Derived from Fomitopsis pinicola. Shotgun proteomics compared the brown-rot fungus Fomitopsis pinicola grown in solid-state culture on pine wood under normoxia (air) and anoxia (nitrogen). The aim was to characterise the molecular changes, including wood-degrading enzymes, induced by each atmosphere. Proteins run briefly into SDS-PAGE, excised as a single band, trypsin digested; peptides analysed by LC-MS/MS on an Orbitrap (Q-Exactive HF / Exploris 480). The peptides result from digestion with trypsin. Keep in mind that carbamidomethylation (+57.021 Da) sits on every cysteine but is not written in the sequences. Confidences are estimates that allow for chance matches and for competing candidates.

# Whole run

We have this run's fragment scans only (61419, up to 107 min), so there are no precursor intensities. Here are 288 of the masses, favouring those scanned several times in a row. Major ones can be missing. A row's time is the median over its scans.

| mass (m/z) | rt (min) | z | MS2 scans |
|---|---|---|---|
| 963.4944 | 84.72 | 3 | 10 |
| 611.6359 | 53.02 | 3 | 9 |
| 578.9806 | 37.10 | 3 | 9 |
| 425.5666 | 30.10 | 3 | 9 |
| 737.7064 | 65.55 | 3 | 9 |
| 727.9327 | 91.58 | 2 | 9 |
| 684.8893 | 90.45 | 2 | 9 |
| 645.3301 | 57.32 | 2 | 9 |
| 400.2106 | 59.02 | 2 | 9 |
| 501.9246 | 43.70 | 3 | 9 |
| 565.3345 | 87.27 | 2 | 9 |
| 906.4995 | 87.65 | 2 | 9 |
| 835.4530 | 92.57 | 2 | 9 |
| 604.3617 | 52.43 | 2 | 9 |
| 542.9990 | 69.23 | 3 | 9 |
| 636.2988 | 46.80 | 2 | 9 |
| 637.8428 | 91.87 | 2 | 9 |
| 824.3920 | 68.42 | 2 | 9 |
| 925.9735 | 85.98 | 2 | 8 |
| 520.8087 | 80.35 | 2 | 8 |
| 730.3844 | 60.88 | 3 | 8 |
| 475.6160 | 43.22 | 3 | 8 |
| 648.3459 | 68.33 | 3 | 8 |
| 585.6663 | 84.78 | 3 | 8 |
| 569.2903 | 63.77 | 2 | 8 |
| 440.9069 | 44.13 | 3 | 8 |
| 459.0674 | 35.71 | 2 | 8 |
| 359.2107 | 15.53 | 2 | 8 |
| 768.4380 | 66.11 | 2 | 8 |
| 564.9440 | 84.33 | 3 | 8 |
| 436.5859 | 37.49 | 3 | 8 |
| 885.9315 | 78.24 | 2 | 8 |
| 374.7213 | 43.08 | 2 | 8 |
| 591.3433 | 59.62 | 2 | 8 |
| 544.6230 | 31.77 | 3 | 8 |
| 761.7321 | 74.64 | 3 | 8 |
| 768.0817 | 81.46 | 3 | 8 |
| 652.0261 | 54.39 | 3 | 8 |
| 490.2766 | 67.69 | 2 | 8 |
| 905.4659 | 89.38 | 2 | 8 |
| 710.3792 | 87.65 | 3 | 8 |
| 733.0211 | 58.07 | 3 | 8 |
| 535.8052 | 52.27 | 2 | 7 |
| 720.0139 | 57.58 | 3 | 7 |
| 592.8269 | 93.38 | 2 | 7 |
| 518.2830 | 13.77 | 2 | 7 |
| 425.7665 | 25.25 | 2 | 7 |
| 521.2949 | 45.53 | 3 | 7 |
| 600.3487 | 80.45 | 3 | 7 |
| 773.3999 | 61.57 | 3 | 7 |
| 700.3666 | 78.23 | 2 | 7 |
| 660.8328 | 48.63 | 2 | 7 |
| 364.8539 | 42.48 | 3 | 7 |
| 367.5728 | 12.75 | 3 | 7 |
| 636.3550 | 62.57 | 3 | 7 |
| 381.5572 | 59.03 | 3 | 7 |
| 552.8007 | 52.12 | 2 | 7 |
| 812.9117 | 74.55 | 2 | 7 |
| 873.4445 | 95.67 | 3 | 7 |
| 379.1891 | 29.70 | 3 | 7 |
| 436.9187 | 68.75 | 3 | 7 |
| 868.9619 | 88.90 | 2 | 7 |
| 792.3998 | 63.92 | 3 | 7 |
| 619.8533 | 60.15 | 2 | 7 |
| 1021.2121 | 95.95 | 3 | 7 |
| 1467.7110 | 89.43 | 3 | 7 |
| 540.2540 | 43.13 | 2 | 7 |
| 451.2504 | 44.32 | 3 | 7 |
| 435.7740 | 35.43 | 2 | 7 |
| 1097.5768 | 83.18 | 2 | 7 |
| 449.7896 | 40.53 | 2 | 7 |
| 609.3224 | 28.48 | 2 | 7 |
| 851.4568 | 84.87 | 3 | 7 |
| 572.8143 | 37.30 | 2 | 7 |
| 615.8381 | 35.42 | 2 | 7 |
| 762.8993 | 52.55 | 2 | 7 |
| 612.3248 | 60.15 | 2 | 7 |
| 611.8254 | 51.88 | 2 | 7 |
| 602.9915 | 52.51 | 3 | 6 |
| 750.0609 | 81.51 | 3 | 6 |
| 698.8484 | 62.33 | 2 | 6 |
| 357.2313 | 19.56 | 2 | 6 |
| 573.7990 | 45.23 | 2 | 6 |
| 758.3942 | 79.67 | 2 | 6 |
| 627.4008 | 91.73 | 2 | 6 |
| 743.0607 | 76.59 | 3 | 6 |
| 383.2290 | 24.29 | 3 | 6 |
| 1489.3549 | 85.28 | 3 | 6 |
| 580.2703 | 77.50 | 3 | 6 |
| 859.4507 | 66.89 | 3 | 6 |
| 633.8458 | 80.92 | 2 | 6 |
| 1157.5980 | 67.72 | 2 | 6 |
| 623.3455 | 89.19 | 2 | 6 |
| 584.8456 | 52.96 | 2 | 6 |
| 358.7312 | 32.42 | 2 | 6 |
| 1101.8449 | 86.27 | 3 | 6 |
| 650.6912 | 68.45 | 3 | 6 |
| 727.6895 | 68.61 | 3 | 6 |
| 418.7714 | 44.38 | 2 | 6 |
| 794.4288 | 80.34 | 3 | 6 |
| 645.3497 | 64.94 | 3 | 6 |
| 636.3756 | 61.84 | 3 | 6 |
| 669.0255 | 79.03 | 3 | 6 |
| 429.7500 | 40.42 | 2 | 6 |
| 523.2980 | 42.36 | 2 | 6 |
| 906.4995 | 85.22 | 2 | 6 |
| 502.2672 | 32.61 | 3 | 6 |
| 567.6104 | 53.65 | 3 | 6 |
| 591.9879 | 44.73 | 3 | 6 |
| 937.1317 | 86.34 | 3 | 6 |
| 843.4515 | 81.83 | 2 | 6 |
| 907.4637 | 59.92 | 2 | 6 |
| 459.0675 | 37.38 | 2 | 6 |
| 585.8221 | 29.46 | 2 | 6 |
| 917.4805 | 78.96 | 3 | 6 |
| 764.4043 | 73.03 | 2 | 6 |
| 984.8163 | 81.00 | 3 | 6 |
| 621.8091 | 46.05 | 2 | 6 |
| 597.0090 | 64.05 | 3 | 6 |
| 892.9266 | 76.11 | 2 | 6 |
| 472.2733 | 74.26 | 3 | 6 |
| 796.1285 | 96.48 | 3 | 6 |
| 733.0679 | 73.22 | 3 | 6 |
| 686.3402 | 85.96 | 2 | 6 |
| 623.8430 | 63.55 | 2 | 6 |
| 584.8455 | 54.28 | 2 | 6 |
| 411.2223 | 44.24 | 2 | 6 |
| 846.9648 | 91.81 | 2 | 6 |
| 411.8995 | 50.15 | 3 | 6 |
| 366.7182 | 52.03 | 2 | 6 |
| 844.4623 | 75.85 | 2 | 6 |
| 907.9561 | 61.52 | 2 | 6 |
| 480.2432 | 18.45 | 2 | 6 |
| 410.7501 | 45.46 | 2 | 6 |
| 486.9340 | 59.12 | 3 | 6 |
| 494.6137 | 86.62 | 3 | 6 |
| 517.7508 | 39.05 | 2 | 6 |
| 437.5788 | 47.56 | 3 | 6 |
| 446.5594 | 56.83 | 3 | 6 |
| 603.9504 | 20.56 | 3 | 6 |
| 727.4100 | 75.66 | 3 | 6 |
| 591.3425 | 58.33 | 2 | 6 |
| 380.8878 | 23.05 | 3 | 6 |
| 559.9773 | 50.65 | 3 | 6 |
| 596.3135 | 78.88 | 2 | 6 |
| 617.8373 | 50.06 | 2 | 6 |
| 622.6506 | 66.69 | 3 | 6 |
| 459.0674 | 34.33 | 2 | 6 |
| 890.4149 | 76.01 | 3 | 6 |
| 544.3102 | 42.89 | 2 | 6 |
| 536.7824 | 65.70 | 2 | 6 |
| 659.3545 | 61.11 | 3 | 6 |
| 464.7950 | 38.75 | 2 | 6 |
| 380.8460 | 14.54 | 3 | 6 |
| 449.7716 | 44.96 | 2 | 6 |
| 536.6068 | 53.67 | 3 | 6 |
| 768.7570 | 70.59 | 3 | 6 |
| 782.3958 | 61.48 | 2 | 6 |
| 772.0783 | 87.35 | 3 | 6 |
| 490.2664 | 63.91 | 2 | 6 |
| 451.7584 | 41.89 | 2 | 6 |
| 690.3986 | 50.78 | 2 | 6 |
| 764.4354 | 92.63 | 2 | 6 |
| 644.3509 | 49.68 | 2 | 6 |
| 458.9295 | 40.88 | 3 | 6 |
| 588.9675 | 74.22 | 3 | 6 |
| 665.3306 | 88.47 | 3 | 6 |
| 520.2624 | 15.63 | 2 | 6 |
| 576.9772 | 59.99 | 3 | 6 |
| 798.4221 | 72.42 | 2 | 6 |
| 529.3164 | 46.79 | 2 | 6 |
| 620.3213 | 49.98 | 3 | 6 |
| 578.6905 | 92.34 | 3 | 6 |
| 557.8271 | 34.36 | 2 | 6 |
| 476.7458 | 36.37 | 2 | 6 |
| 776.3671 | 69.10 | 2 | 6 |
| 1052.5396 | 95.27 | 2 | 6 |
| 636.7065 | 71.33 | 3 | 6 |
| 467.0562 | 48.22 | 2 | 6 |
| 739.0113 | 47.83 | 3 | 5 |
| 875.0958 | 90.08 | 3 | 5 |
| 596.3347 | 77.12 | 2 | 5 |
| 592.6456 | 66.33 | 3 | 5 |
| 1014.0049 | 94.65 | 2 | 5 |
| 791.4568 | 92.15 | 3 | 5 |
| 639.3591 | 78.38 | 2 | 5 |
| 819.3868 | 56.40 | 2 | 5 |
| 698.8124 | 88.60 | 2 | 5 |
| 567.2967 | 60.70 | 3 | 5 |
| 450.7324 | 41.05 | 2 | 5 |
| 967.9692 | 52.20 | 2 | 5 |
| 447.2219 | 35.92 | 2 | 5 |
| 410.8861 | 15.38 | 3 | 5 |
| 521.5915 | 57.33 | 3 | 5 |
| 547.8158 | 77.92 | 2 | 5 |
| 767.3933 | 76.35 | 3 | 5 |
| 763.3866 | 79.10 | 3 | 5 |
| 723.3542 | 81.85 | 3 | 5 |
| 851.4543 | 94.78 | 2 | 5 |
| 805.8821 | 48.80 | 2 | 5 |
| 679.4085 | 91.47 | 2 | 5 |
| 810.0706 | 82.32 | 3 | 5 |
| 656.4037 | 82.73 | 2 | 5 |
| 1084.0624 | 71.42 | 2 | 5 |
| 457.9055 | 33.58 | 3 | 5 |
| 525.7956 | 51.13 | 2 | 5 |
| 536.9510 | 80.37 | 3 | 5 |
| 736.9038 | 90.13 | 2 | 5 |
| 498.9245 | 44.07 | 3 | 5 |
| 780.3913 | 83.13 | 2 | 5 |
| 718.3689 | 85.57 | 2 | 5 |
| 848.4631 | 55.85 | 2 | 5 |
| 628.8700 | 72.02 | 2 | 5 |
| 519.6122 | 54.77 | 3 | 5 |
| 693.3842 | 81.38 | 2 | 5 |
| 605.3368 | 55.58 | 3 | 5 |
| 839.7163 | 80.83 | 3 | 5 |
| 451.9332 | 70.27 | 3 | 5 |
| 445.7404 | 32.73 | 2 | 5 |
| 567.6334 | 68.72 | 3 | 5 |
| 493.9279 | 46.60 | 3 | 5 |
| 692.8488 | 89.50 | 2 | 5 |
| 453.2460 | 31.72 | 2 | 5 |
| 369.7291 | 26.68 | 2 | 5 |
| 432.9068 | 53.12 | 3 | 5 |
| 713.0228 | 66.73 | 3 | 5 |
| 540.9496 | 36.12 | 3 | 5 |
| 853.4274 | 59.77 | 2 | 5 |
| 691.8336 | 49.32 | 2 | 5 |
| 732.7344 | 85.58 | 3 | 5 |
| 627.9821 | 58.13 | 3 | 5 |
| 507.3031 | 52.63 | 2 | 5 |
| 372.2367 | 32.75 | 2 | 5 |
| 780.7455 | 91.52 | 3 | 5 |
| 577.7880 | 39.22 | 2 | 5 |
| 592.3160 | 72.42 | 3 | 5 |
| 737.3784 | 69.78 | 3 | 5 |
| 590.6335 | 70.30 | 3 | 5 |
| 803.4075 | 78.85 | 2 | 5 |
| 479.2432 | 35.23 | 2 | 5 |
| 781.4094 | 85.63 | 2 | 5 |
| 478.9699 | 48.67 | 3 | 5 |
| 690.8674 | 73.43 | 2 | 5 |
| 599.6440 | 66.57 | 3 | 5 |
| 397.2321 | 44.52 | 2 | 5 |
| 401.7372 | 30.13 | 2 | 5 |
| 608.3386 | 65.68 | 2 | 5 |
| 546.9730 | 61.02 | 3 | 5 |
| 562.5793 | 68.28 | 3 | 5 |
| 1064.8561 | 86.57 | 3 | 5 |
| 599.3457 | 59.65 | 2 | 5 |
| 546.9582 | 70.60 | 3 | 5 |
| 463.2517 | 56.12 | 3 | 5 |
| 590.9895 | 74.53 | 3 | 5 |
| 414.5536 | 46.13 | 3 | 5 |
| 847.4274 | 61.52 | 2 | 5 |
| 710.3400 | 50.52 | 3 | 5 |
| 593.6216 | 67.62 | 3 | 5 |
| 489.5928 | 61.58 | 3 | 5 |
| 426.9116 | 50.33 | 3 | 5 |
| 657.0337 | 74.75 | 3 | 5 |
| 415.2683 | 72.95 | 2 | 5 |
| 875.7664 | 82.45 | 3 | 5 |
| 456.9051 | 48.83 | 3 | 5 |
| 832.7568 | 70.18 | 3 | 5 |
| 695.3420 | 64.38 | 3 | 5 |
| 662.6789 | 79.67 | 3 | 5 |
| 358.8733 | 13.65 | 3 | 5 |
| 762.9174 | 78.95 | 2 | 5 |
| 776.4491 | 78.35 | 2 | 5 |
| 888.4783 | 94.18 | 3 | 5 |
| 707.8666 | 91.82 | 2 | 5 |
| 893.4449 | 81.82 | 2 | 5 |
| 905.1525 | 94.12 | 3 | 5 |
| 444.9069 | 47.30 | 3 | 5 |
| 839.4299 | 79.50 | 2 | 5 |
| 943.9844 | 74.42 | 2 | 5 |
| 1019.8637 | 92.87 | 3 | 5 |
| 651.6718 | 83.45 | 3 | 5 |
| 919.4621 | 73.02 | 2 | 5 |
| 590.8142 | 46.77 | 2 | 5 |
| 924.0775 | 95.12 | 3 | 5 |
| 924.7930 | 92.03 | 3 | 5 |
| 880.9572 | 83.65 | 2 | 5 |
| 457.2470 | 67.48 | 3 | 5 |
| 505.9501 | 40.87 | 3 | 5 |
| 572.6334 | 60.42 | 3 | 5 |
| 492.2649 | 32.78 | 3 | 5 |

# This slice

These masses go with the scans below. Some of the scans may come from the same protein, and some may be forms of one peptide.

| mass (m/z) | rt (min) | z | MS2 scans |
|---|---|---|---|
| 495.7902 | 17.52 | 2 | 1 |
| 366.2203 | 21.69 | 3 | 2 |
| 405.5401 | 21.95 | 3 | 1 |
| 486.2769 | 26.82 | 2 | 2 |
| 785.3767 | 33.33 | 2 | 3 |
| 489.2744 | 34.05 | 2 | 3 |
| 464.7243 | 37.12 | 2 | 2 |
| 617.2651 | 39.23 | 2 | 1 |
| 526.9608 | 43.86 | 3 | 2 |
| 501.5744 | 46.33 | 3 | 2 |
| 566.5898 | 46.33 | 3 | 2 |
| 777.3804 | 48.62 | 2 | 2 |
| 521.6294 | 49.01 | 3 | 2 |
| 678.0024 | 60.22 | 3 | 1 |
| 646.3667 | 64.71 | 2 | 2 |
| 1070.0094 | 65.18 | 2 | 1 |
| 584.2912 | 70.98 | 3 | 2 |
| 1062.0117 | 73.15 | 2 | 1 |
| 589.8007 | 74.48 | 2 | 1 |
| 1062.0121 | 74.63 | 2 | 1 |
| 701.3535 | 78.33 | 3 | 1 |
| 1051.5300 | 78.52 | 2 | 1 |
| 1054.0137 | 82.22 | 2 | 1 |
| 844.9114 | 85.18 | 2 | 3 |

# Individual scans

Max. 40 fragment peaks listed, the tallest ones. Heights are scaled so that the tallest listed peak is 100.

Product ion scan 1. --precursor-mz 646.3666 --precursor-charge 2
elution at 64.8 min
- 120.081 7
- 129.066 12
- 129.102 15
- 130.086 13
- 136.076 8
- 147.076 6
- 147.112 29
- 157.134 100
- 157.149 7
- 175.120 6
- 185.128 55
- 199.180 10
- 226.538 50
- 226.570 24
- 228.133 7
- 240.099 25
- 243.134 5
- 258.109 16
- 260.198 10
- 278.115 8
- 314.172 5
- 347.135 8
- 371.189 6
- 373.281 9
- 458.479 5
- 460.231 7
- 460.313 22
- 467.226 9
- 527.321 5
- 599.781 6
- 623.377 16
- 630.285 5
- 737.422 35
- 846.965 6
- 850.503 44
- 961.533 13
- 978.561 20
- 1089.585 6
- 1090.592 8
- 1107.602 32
Fragment assignments:
a2	157.134
b2	185.128
y7	850.503
y6	737.422
y9	1107.602
y1	147.112
internal EQ-18	240.099
y4	460.313
y8	978.561
y5	623.377
internal EQ	258.109
y1-18	129.102
y8-17	961.533
y1-17	130.086
y2	260.198
y3	373.281
imm Y	136.076
internal NY	278.115
y9-18 isotope	1090.592
internal LN	228.133
y9-18	1089.585
internal LE	243.134
b3	314.172
Peptide call: ALEQLNYSLIK (confidence 99%)
Protein: Polyadenylate-binding protein (FOMPIDRAFT_1126356, S8E172, Fomitopsis schrenkii)

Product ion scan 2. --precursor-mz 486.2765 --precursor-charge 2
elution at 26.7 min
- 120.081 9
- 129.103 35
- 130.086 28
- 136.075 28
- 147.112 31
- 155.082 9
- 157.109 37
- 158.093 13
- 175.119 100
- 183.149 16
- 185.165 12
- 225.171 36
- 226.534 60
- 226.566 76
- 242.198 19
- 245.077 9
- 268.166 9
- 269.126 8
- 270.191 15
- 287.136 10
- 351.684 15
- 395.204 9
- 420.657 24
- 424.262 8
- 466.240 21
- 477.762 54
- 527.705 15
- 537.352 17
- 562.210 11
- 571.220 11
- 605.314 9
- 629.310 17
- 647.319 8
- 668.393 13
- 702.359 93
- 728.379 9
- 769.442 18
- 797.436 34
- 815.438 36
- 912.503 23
Fragment assignments:
y1	175.119
y6	702.359
prec-17(2+)	477.762
y1-18	157.109
y7	815.438
b7	797.436
a2	242.198
a7	769.442
b5	537.352
b2	270.191
y6(2+)	351.684
y1-17	158.093
b6	668.393
y2-17	287.136
y5	605.314
internal PG	155.082
internal IPG	268.166
b4	424.262
Peptide call: RIPGLMER (confidence 99%)
Protein: 3-hydroxyisobutyryl-CoA hydrolase (FOMPIDRAFT_126076, S8FBQ0, Fomitopsis schrenkii)

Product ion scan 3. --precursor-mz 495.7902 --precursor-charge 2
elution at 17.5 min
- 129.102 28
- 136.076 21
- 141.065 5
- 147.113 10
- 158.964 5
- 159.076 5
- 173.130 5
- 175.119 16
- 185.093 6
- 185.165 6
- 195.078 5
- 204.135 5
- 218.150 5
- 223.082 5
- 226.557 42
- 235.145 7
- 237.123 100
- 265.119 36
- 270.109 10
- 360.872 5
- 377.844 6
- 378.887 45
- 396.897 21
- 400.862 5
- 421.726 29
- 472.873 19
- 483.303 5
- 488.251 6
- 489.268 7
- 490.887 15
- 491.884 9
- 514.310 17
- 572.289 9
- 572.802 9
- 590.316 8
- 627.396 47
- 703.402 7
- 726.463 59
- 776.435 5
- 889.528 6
Fragment assignments:
a2	237.123
y6	726.463
y5	627.396
b2	265.119
y1-18	129.102
imm Y	136.076
y4	514.310
y1	147.113
y7	889.528
internal VLNR	483.303
Peptide call: TYVLNRPK (confidence 99%)
Protein: 3-hydroxyisobutyryl-CoA hydrolase (FOMPIDRAFT_126076, S8FBQ0, Fomitopsis schrenkii)

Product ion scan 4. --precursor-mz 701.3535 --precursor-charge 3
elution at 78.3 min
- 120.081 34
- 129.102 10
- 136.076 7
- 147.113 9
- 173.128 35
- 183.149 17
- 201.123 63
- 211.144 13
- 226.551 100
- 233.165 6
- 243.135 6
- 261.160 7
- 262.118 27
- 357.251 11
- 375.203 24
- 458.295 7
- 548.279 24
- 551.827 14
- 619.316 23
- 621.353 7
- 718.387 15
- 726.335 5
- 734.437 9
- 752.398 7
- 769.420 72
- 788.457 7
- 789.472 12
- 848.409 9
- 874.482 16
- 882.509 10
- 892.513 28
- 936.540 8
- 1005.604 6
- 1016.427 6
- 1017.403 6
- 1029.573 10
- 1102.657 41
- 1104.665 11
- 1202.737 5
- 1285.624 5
Fragment assignments:
y6	548.279
y7	619.316
y10	874.482
y8	718.387
b2	243.135
b8	1016.427
b11	1285.624
Peptide call: IEEWSQQDLVGVVAGTGTGR (confidence 90%)
Protein: 3-hydroxyisobutyryl-CoA hydrolase (FOMPIDRAFT_126076, S8FBQ0, Fomitopsis schrenkii)
Probable second peptide in the scan: TVVPISALYTPLK (2+, m/z 701.42): y1 147.113, b2 201.123, y3 357.251, y8 892.513, y9 1005.604, y10 1102.657

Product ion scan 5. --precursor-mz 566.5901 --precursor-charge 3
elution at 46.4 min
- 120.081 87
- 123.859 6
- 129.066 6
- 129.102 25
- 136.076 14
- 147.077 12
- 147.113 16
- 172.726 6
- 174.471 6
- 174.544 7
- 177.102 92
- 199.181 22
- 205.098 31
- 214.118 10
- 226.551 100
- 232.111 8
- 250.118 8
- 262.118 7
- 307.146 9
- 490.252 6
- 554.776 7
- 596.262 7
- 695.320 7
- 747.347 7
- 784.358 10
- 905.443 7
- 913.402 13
Fragment assignments:
a2	177.102
imm F	120.081
b2	205.098
y1-18	129.102
y1	147.113
imm Y	136.076
y8	913.402
internal VN	214.118
y7	784.358
b3	262.118
Peptide call: GFGFVNYEAHDDAQK (confidence 90%)
Protein: Polyadenylate-binding protein (FOMPIDRAFT_1126356, S8E172, Fomitopsis schrenkii)

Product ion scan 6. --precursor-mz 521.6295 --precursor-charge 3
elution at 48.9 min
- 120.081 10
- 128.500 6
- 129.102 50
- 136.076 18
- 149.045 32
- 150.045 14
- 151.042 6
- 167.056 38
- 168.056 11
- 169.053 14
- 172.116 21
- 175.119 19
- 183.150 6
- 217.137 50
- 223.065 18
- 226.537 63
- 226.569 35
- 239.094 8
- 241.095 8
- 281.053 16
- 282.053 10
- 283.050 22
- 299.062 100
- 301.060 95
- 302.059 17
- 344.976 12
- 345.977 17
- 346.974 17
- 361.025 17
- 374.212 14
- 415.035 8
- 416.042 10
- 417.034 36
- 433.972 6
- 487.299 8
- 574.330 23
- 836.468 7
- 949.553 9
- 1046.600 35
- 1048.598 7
Fragment assignments:
a2	217.137
y9	1046.600
y5	574.330
y1	175.119
imm Y	136.076
y3	374.212
y8	949.553
y4	487.299
y7	836.468
Peptide call: MIGSKPLYVSLAQR (confidence 99%)
Protein: Polyadenylate-binding protein (FOMPIDRAFT_1126356, S8E172, Fomitopsis schrenkii)

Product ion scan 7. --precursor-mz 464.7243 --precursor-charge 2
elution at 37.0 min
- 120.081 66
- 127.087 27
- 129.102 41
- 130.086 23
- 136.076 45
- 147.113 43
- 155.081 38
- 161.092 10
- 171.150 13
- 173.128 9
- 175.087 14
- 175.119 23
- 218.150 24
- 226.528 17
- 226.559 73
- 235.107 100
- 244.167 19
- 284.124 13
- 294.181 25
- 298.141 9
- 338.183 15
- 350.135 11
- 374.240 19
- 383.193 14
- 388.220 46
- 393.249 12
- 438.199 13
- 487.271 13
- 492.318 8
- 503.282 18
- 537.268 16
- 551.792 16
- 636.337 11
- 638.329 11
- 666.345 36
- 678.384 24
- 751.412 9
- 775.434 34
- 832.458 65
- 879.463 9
Fragment assignments:
a2	235.107
imm F	120.081
imm Y	136.076
y1	147.113
y1-18	129.102
y6	666.345
y2	218.150
y1-17	130.086
y4	374.240
y5	503.282
internal YEG	350.135
Peptide call: DFYEGVAK (confidence 99%)
Protein: 3-hydroxyisobutyryl-CoA hydrolase (FOMPIDRAFT_126076, S8FBQ0, Fomitopsis schrenkii)

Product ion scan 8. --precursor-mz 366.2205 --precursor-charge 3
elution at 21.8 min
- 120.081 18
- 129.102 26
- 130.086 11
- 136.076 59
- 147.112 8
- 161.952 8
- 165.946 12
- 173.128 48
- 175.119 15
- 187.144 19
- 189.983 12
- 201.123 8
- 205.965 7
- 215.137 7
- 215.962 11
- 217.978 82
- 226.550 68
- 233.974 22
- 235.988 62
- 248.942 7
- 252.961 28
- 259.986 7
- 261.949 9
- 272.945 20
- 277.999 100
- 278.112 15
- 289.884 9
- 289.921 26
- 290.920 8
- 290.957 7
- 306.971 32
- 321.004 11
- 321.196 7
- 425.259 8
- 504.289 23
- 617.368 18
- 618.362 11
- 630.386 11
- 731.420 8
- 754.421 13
Fragment assignments:
y1	175.119
y6	754.421
y3	425.259
Peptide call: KTLDTLHLR (confidence 90%)
Protein: 3-hydroxyisobutyryl-CoA hydrolase (FOMPIDRAFT_126076, S8FBQ0, Fomitopsis schrenkii)

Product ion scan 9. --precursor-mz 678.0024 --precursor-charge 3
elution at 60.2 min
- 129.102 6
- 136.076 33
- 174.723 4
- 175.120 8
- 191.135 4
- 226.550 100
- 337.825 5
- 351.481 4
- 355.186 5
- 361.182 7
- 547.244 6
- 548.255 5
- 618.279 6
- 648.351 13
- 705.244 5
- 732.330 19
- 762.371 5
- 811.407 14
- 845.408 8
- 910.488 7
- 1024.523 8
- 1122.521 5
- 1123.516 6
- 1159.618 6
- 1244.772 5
Fragment assignments:
imm Y	136.076
y7	732.330
b7	811.407
b6	648.351
y8	845.408
b9	1024.523
y1	175.120
b8	910.488
y3	361.182
y5	547.244
y10 isotope	1123.516
y6	618.279
y10	1122.521
Peptide call: RSLGYAYVNYLNAADGER (confidence 99%)
Protein: Polyadenylate-binding protein (FOMPIDRAFT_1126356, S8E172, Fomitopsis schrenkii)

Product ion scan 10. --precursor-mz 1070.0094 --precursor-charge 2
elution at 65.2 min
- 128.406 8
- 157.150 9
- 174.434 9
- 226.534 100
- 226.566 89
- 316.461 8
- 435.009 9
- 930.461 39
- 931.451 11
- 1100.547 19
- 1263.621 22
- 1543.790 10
Fragment assignments:
y8	930.461
y11	1263.621
y10	1100.547
Peptide call: ATVM[+15.9949]NPM[+15.9949]VYGLPTEEEIGR (confidence 60%)
Protein: 3-hydroxyisobutyryl-CoA hydrolase (FOMPIDRAFT_126076, S8FBQ0, Fomitopsis schrenkii), if the peptide is right

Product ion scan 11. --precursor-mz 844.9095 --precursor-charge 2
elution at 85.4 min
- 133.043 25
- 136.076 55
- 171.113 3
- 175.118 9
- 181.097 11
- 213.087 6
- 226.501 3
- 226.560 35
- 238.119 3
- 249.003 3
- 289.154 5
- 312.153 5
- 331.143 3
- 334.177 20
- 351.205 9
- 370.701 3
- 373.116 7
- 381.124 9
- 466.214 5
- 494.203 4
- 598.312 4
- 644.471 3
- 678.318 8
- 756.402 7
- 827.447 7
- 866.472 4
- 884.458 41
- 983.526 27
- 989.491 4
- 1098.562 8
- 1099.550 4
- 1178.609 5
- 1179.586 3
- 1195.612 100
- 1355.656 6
Fragment assignments:
y11	1195.612
imm Y	136.076
y8	884.458
y9	983.526
imm C(cam)	133.043
b3	334.177
internal GYC	381.124
y1	175.118
y10	1098.562
y12(2+)	678.318
internal CPD	373.116
y7	827.447
y6	756.402
y12	1355.656
internal PD	213.087
internal PDV	312.153
a4	466.214
y11(2+)	598.312
b4	494.203
b2	171.113
Peptide call: IGYCPDVGASFFLSR (confidence 99%)
Protein: 3-hydroxyisobutyryl-CoA hydrolase (FOMPIDRAFT_126076, S8FBQ0, Fomitopsis schrenkii)

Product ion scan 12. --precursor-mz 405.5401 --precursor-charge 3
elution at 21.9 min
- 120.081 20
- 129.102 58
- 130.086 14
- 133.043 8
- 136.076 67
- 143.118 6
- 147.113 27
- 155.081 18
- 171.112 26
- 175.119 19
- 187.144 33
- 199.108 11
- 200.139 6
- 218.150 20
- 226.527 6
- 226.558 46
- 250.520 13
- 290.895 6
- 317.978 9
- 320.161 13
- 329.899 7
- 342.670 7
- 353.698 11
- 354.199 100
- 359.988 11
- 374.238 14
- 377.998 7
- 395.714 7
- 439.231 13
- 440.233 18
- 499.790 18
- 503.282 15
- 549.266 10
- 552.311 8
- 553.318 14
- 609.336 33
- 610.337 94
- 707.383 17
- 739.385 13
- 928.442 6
Relative to scan 7, this peptide measures about 286.16 Da heavier. The peaks in common include scan 7's y1, y2, y4 and y5.
Fragment assignments:
imm Y	136.076
y1-18	129.102
y1	147.113
y2	218.150
imm F	120.081
y5	503.282
y4	374.238
y1-17	130.086
b5	549.266
y2-18	200.139
y8	928.442
Peptide call: ASKDFYEGVAK (confidence 99%)
Protein: 3-hydroxyisobutyryl-CoA hydrolase (FOMPIDRAFT_126076, S8FBQ0, Fomitopsis schrenkii)

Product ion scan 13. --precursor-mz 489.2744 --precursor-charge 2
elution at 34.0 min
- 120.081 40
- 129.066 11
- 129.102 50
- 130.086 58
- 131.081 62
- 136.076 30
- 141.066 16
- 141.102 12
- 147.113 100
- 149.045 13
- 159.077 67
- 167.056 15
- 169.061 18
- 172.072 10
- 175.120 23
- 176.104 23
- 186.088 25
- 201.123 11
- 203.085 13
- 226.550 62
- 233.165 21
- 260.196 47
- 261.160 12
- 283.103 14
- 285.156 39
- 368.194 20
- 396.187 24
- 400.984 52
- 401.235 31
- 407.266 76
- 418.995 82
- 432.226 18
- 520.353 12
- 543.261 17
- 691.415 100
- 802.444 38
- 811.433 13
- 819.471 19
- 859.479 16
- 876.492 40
Fragment assignments:
y1	147.113
y6	691.415
y3	407.266
b2	159.077
a2	131.081
y1-17	130.086
y1-18	129.102
y2	260.196
y8	876.492
imm F	120.081
internal GNI	285.156
y7-17	802.444
internal GQ	186.088
internal IF-28	233.165
y7	819.471
internal GNIF	432.226
b2-18	141.066
y4	520.353
internal IF	261.160
internal GN	172.072
Peptide call: TGQGNIFIK (confidence 99%)
Protein: Polyadenylate-binding protein (FOMPIDRAFT_1126356, S8E172, Fomitopsis schrenkii)

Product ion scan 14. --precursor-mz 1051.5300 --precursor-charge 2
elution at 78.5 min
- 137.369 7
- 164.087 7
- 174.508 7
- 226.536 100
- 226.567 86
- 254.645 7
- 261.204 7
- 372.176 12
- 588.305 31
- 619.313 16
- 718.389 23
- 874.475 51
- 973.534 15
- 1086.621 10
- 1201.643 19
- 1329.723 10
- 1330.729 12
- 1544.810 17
Same neutral mass as scan 4, at another charge and at about the same time. Recurring here: that scan's y7, y8 and y10.
Fragment assignments:
y10	874.475
y8	718.389
y13	1201.643
y16	1544.810
y7	619.313
y11	973.534
y14 isotope	1330.729
b3	372.176
y14	1329.723
y12	1086.621
Peptide call: IEEWSQQDLVGVVAGTGTGR (confidence 90%)
Protein: 3-hydroxyisobutyryl-CoA hydrolase (FOMPIDRAFT_126076, S8FBQ0, Fomitopsis schrenkii)

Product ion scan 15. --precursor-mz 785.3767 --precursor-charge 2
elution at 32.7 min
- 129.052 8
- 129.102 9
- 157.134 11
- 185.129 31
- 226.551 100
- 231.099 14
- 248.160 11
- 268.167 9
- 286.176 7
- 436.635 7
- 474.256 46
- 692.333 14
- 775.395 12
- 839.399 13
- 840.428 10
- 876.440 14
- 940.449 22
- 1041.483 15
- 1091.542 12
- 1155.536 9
Fragment assignments:
y4	474.256
b2	185.129
y8	940.449
y9	1041.483
y6	692.333
internal TE	231.099
y7	839.399
y10-64	1091.542
y7-64	775.395
a2	157.134
y2	248.160
y10	1155.536
y1-18	129.102
b3-18	268.167
b3	286.176
Peptide call: IATENTTFAM[+15.9949]PETK (confidence 99%)
Protein: 3-hydroxyisobutyryl-CoA hydrolase (FOMPIDRAFT_126076, S8FBQ0, Fomitopsis schrenkii)

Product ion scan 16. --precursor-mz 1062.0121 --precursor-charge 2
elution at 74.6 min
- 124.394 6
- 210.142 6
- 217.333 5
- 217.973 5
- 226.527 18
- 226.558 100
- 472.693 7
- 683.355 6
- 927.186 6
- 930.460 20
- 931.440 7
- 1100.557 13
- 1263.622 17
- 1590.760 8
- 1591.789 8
Fragment assignments:
y8	930.460
y11	1263.622
y10	1100.557
y14	1590.760
Peptide call: ATVM[+15.9949]NPMVYGLPTEEEIGR (confidence 40%) or ATVMNPM[+15.9949]VYGLPTEEEIGR (confidence 15%)
Protein: 3-hydroxyisobutyryl-CoA hydrolase (FOMPIDRAFT_126076, S8FBQ0, Fomitopsis schrenkii), if the peptide is right

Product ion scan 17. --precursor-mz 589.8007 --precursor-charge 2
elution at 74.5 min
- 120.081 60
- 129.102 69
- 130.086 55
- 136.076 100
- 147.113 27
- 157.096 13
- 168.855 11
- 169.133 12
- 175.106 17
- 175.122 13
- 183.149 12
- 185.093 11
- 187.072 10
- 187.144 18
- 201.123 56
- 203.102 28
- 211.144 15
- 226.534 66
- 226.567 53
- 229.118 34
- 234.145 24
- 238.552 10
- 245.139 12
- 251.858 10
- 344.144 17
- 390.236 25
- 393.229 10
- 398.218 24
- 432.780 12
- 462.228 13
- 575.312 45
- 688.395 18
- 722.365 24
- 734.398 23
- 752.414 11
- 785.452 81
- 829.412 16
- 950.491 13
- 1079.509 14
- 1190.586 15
Fragment assignments:
y1-18	129.102
imm F	120.081
a2	201.123
y1-17	130.086
y5	575.312
b2	229.118
y1	147.113
y6	722.365
b3	344.144
y9	1079.509
y8	950.491
Peptide call: VEDIFADLEK (confidence 99%)
Protein: 3-hydroxyisobutyryl-CoA hydrolase (FOMPIDRAFT_126076, S8FBQ0, Fomitopsis schrenkii)

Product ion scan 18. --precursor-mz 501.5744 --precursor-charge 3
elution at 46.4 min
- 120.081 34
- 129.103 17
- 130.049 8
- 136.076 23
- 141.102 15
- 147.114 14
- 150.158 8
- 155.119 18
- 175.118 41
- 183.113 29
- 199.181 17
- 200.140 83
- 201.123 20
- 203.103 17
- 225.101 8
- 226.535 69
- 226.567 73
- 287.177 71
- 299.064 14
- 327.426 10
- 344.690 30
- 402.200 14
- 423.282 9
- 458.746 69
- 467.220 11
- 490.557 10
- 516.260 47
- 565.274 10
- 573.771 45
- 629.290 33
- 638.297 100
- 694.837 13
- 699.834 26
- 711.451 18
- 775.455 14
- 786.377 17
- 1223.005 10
Fragment assignments:
y10(2+)	638.297
a2	200.140
y4(2+)	287.177
y7(2+)	458.746
y8(2+)	516.260
y9(2+)	573.771
y1	175.118
y10-18(2+)	629.290
y5(2+)	344.690
y6-17	786.377
y6(2+)	402.200
y11(2+)	694.837
Peptide call: NLEDDIDDERLR (confidence 99%)
Protein: Polyadenylate-binding protein (FOMPIDRAFT_1126356, S8E172, Fomitopsis schrenkii)

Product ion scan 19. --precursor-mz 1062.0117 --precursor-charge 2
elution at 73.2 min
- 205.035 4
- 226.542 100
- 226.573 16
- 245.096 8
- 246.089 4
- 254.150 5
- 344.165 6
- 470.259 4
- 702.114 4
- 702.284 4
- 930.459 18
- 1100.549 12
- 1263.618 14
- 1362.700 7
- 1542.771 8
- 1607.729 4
Fragment assignments:
y8	930.459
y11	1263.618
y10	1100.549
y14-64	1542.771
y12	1362.700
internal PM[+15.9949]V	344.165
b3-18	254.150
Peptide call: ATVMNPM[+15.9949]VYGLPTEEEIGR (confidence 30%) or ATVM[+15.9949]NPMVYGLPTEEEIGR (confidence 25%)
Protein: 3-hydroxyisobutyryl-CoA hydrolase (FOMPIDRAFT_126076, S8FBQ0, Fomitopsis schrenkii), if the peptide is right

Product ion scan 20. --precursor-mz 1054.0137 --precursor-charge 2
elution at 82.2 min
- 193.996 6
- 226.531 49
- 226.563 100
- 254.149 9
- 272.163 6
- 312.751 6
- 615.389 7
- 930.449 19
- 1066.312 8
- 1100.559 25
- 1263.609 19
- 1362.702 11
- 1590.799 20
Fragment assignments:
y10	1100.559
y14	1590.799
y11	1263.609
y8	930.449
y12	1362.702
b3-18	254.149
b3	272.163
Peptide call: ATVMNPMVYGLPTEEEIGR (confidence 90%)
Protein: 3-hydroxyisobutyryl-CoA hydrolase (FOMPIDRAFT_126076, S8FBQ0, Fomitopsis schrenkii)

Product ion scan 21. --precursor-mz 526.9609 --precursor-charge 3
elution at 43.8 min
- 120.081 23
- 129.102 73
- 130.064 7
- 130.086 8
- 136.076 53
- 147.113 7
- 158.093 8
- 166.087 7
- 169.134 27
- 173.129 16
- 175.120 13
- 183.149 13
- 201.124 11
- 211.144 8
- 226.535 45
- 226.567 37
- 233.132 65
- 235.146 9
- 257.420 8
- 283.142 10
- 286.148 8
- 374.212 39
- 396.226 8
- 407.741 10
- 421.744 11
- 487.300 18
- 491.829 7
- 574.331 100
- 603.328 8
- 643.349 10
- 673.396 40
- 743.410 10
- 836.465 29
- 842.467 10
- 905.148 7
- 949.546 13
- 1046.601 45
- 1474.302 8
Against scan 6, the neutral mass is about 15.99 Da heavier. Shared peaks include scan 6's y1, y3, y4, y5, y7, y8 and y9.
Fragment assignments:
y5	574.331
a2	233.132
imm Y	136.076
y9	1046.601
y6	673.396
y3	374.212
y7	836.465
y4	487.300
internal SL-28	173.129
internal PL-28	183.149
y1	175.120
y8	949.546
internal SL	201.124
b7	743.410
internal PL	211.144
y2-17	286.148
b11(2+)	603.328
y1-17	158.093
Peptide call: M[+15.9949]IGSKPLYVSLAQR (confidence 99%)
Protein: Polyadenylate-binding protein (FOMPIDRAFT_1126356, S8E172, Fomitopsis schrenkii)

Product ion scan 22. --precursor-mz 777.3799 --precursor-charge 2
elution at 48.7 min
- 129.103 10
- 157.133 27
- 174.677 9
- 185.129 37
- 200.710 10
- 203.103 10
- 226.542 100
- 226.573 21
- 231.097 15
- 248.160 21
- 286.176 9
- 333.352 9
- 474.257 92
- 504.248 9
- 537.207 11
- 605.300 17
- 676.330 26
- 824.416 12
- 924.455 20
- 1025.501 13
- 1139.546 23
Relative to scan 15, this peptide measures about 15.99 Da lighter. Shared peaks include scan 15's b2, b3, y2 and y4. Shifted by that mass: scan 15's y6 to 676.330, y8 to 924.455, y9 to 1025.501, y10 to 1139.546.
Fragment assignments:
y4	474.257
b2	185.129
a2	157.133
y6	676.330
y10	1139.546
y2	248.160
y8	924.455
y5	605.300
internal TE	231.097
y9	1025.501
y1-18	129.103
internal TT	203.103
y9-18(2+)	504.248
b3	286.176
Peptide call: IATENTTFAMPETK (confidence 99%)
Protein: 3-hydroxyisobutyryl-CoA hydrolase (FOMPIDRAFT_126076, S8FBQ0, Fomitopsis schrenkii)

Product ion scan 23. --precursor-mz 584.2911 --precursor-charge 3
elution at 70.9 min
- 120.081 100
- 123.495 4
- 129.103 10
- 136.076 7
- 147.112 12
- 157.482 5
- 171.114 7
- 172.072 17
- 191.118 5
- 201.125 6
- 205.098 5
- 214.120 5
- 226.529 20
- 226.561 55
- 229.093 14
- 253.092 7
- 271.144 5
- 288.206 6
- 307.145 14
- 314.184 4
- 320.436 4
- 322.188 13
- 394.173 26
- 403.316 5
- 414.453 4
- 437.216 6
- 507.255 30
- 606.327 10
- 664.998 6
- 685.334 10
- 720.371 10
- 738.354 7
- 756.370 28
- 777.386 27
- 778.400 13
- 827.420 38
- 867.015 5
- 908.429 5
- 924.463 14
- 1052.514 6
Fragment assignments:
imm F	120.081
b8	827.420
y4	507.255
b7	756.370
y7	777.386
y3	394.173
internal GN	172.072
y8	924.463
y2	307.145
b3	322.188
y1	147.112
y1-18	129.103
b6	685.334
y5	606.327
y6	720.371
internal HD	253.092
b7-18	738.354
internal LS	201.125
b4	437.216
internal NV	214.120
internal FG	205.098
Peptide call: ALHDTFAAFGNVLSCK (confidence 99%)
Protein: Polyadenylate-binding protein (FOMPIDRAFT_1126356, S8E172, Fomitopsis schrenkii)

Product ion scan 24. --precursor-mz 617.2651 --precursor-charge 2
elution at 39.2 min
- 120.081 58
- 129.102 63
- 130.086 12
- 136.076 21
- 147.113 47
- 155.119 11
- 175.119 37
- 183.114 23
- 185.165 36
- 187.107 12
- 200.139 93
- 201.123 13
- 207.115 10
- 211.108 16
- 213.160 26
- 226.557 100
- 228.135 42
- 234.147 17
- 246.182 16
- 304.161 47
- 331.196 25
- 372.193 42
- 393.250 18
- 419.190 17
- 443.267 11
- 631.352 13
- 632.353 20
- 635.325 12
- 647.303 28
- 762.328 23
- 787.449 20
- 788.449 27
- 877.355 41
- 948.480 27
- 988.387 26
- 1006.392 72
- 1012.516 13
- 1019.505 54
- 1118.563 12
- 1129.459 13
Fragment assignments:
a2	200.139
y8	1006.392
y2	304.161
b2	228.135
y7	877.355
y1	175.119
y5	647.303
y8-18	988.387
y6	762.328
y3	419.190
b2-17	211.108
Peptide call: NLEDDIDDER (confidence 99%)
Protein: Polyadenylate-binding protein (FOMPIDRAFT_1126356, S8E172, Fomitopsis schrenkii)

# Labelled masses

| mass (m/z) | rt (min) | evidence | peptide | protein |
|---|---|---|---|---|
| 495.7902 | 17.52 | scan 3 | TYVLNRPK | 3-hydroxyisobutyryl-CoA hydrolase (S8FBQ0) |
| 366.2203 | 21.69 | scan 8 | KTLDTLHLR | 3-hydroxyisobutyryl-CoA hydrolase (S8FBQ0) |
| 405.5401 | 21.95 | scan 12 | ASKDFYEGVAK | 3-hydroxyisobutyryl-CoA hydrolase (S8FBQ0) |
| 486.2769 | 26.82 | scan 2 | RIPGLMER | 3-hydroxyisobutyryl-CoA hydrolase (S8FBQ0) |
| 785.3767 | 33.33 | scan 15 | IATENTTFAM[+15.9949]PETK | 3-hydroxyisobutyryl-CoA hydrolase (S8FBQ0) |
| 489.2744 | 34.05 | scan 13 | TGQGNIFIK | Polyadenylate-binding protein (S8E172) |
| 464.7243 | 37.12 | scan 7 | DFYEGVAK | 3-hydroxyisobutyryl-CoA hydrolase (S8FBQ0) |
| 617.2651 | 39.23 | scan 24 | NLEDDIDDER | Polyadenylate-binding protein (S8E172) |
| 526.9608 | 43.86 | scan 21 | M[+15.9949]IGSKPLYVSLAQR | Polyadenylate-binding protein (S8E172) |
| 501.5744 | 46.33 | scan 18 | NLEDDIDDERLR | Polyadenylate-binding protein (S8E172) |
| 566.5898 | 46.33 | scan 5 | GFGFVNYEAHDDAQK | Polyadenylate-binding protein (S8E172) |
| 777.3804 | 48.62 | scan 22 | IATENTTFAMPETK | 3-hydroxyisobutyryl-CoA hydrolase (S8FBQ0) |
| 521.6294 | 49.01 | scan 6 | MIGSKPLYVSLAQR | Polyadenylate-binding protein (S8E172) |
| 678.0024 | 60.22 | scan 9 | RSLGYAYVNYLNAADGER | Polyadenylate-binding protein (S8E172) |
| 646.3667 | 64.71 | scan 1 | ALEQLNYSLIK | Polyadenylate-binding protein (S8E172) |
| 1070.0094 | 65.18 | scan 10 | ATVM[+15.9949]NPM[+15.9949]VYGLPTEEEIGR (uncertain) | 3-hydroxyisobutyryl-CoA hydrolase (S8FBQ0), if the peptide is right |
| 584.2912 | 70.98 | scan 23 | ALHDTFAAFGNVLSCK | Polyadenylate-binding protein (S8E172) |
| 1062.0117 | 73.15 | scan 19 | ATVMNPM[+15.9949]VYGLPTEEEIGR (only a guess) | 3-hydroxyisobutyryl-CoA hydrolase (S8FBQ0), if the peptide is right |
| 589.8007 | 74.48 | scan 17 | VEDIFADLEK | 3-hydroxyisobutyryl-CoA hydrolase (S8FBQ0) |
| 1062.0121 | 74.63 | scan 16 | ATVM[+15.9949]NPMVYGLPTEEEIGR (only a guess) | 3-hydroxyisobutyryl-CoA hydrolase (S8FBQ0), if the peptide is right |
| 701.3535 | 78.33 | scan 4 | IEEWSQQDLVGVVAGTGTGR | 3-hydroxyisobutyryl-CoA hydrolase (S8FBQ0) |
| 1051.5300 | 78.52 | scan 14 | IEEWSQQDLVGVVAGTGTGR | 3-hydroxyisobutyryl-CoA hydrolase (S8FBQ0) |
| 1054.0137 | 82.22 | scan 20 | ATVMNPMVYGLPTEEEIGR | 3-hydroxyisobutyryl-CoA hydrolase (S8FBQ0) |
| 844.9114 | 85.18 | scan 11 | IGYCPDVGASFFLSR | 3-hydroxyisobutyryl-CoA hydrolase (S8FBQ0) |

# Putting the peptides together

- Scans 1, 5, 6, 9, 13, 18, 21, 23 and 24: 8 peptides of Polyadenylate-binding protein (FOMPIDRAFT_1126356, S8E172, Fomitopsis schrenkii). These scans cover residues 45-73, 91-99, 109-124, 228-242, 296-307 and 354-367 of its 632 residues.
- Scans 2, 3, 4, 7, 8, 11, 12, 14, 15, 17, 20 and 22: 10 peptides of 3-hydroxyisobutyryl-CoA hydrolase (FOMPIDRAFT_126076, S8FBQ0, Fomitopsis schrenkii). These scans cover residues 22-29, 46-65, 133-161, 196-203, 251-260, 276-284, 323-333 and 386-404 of its 466 residues. Scans 10, 16 and 19 may belong here too.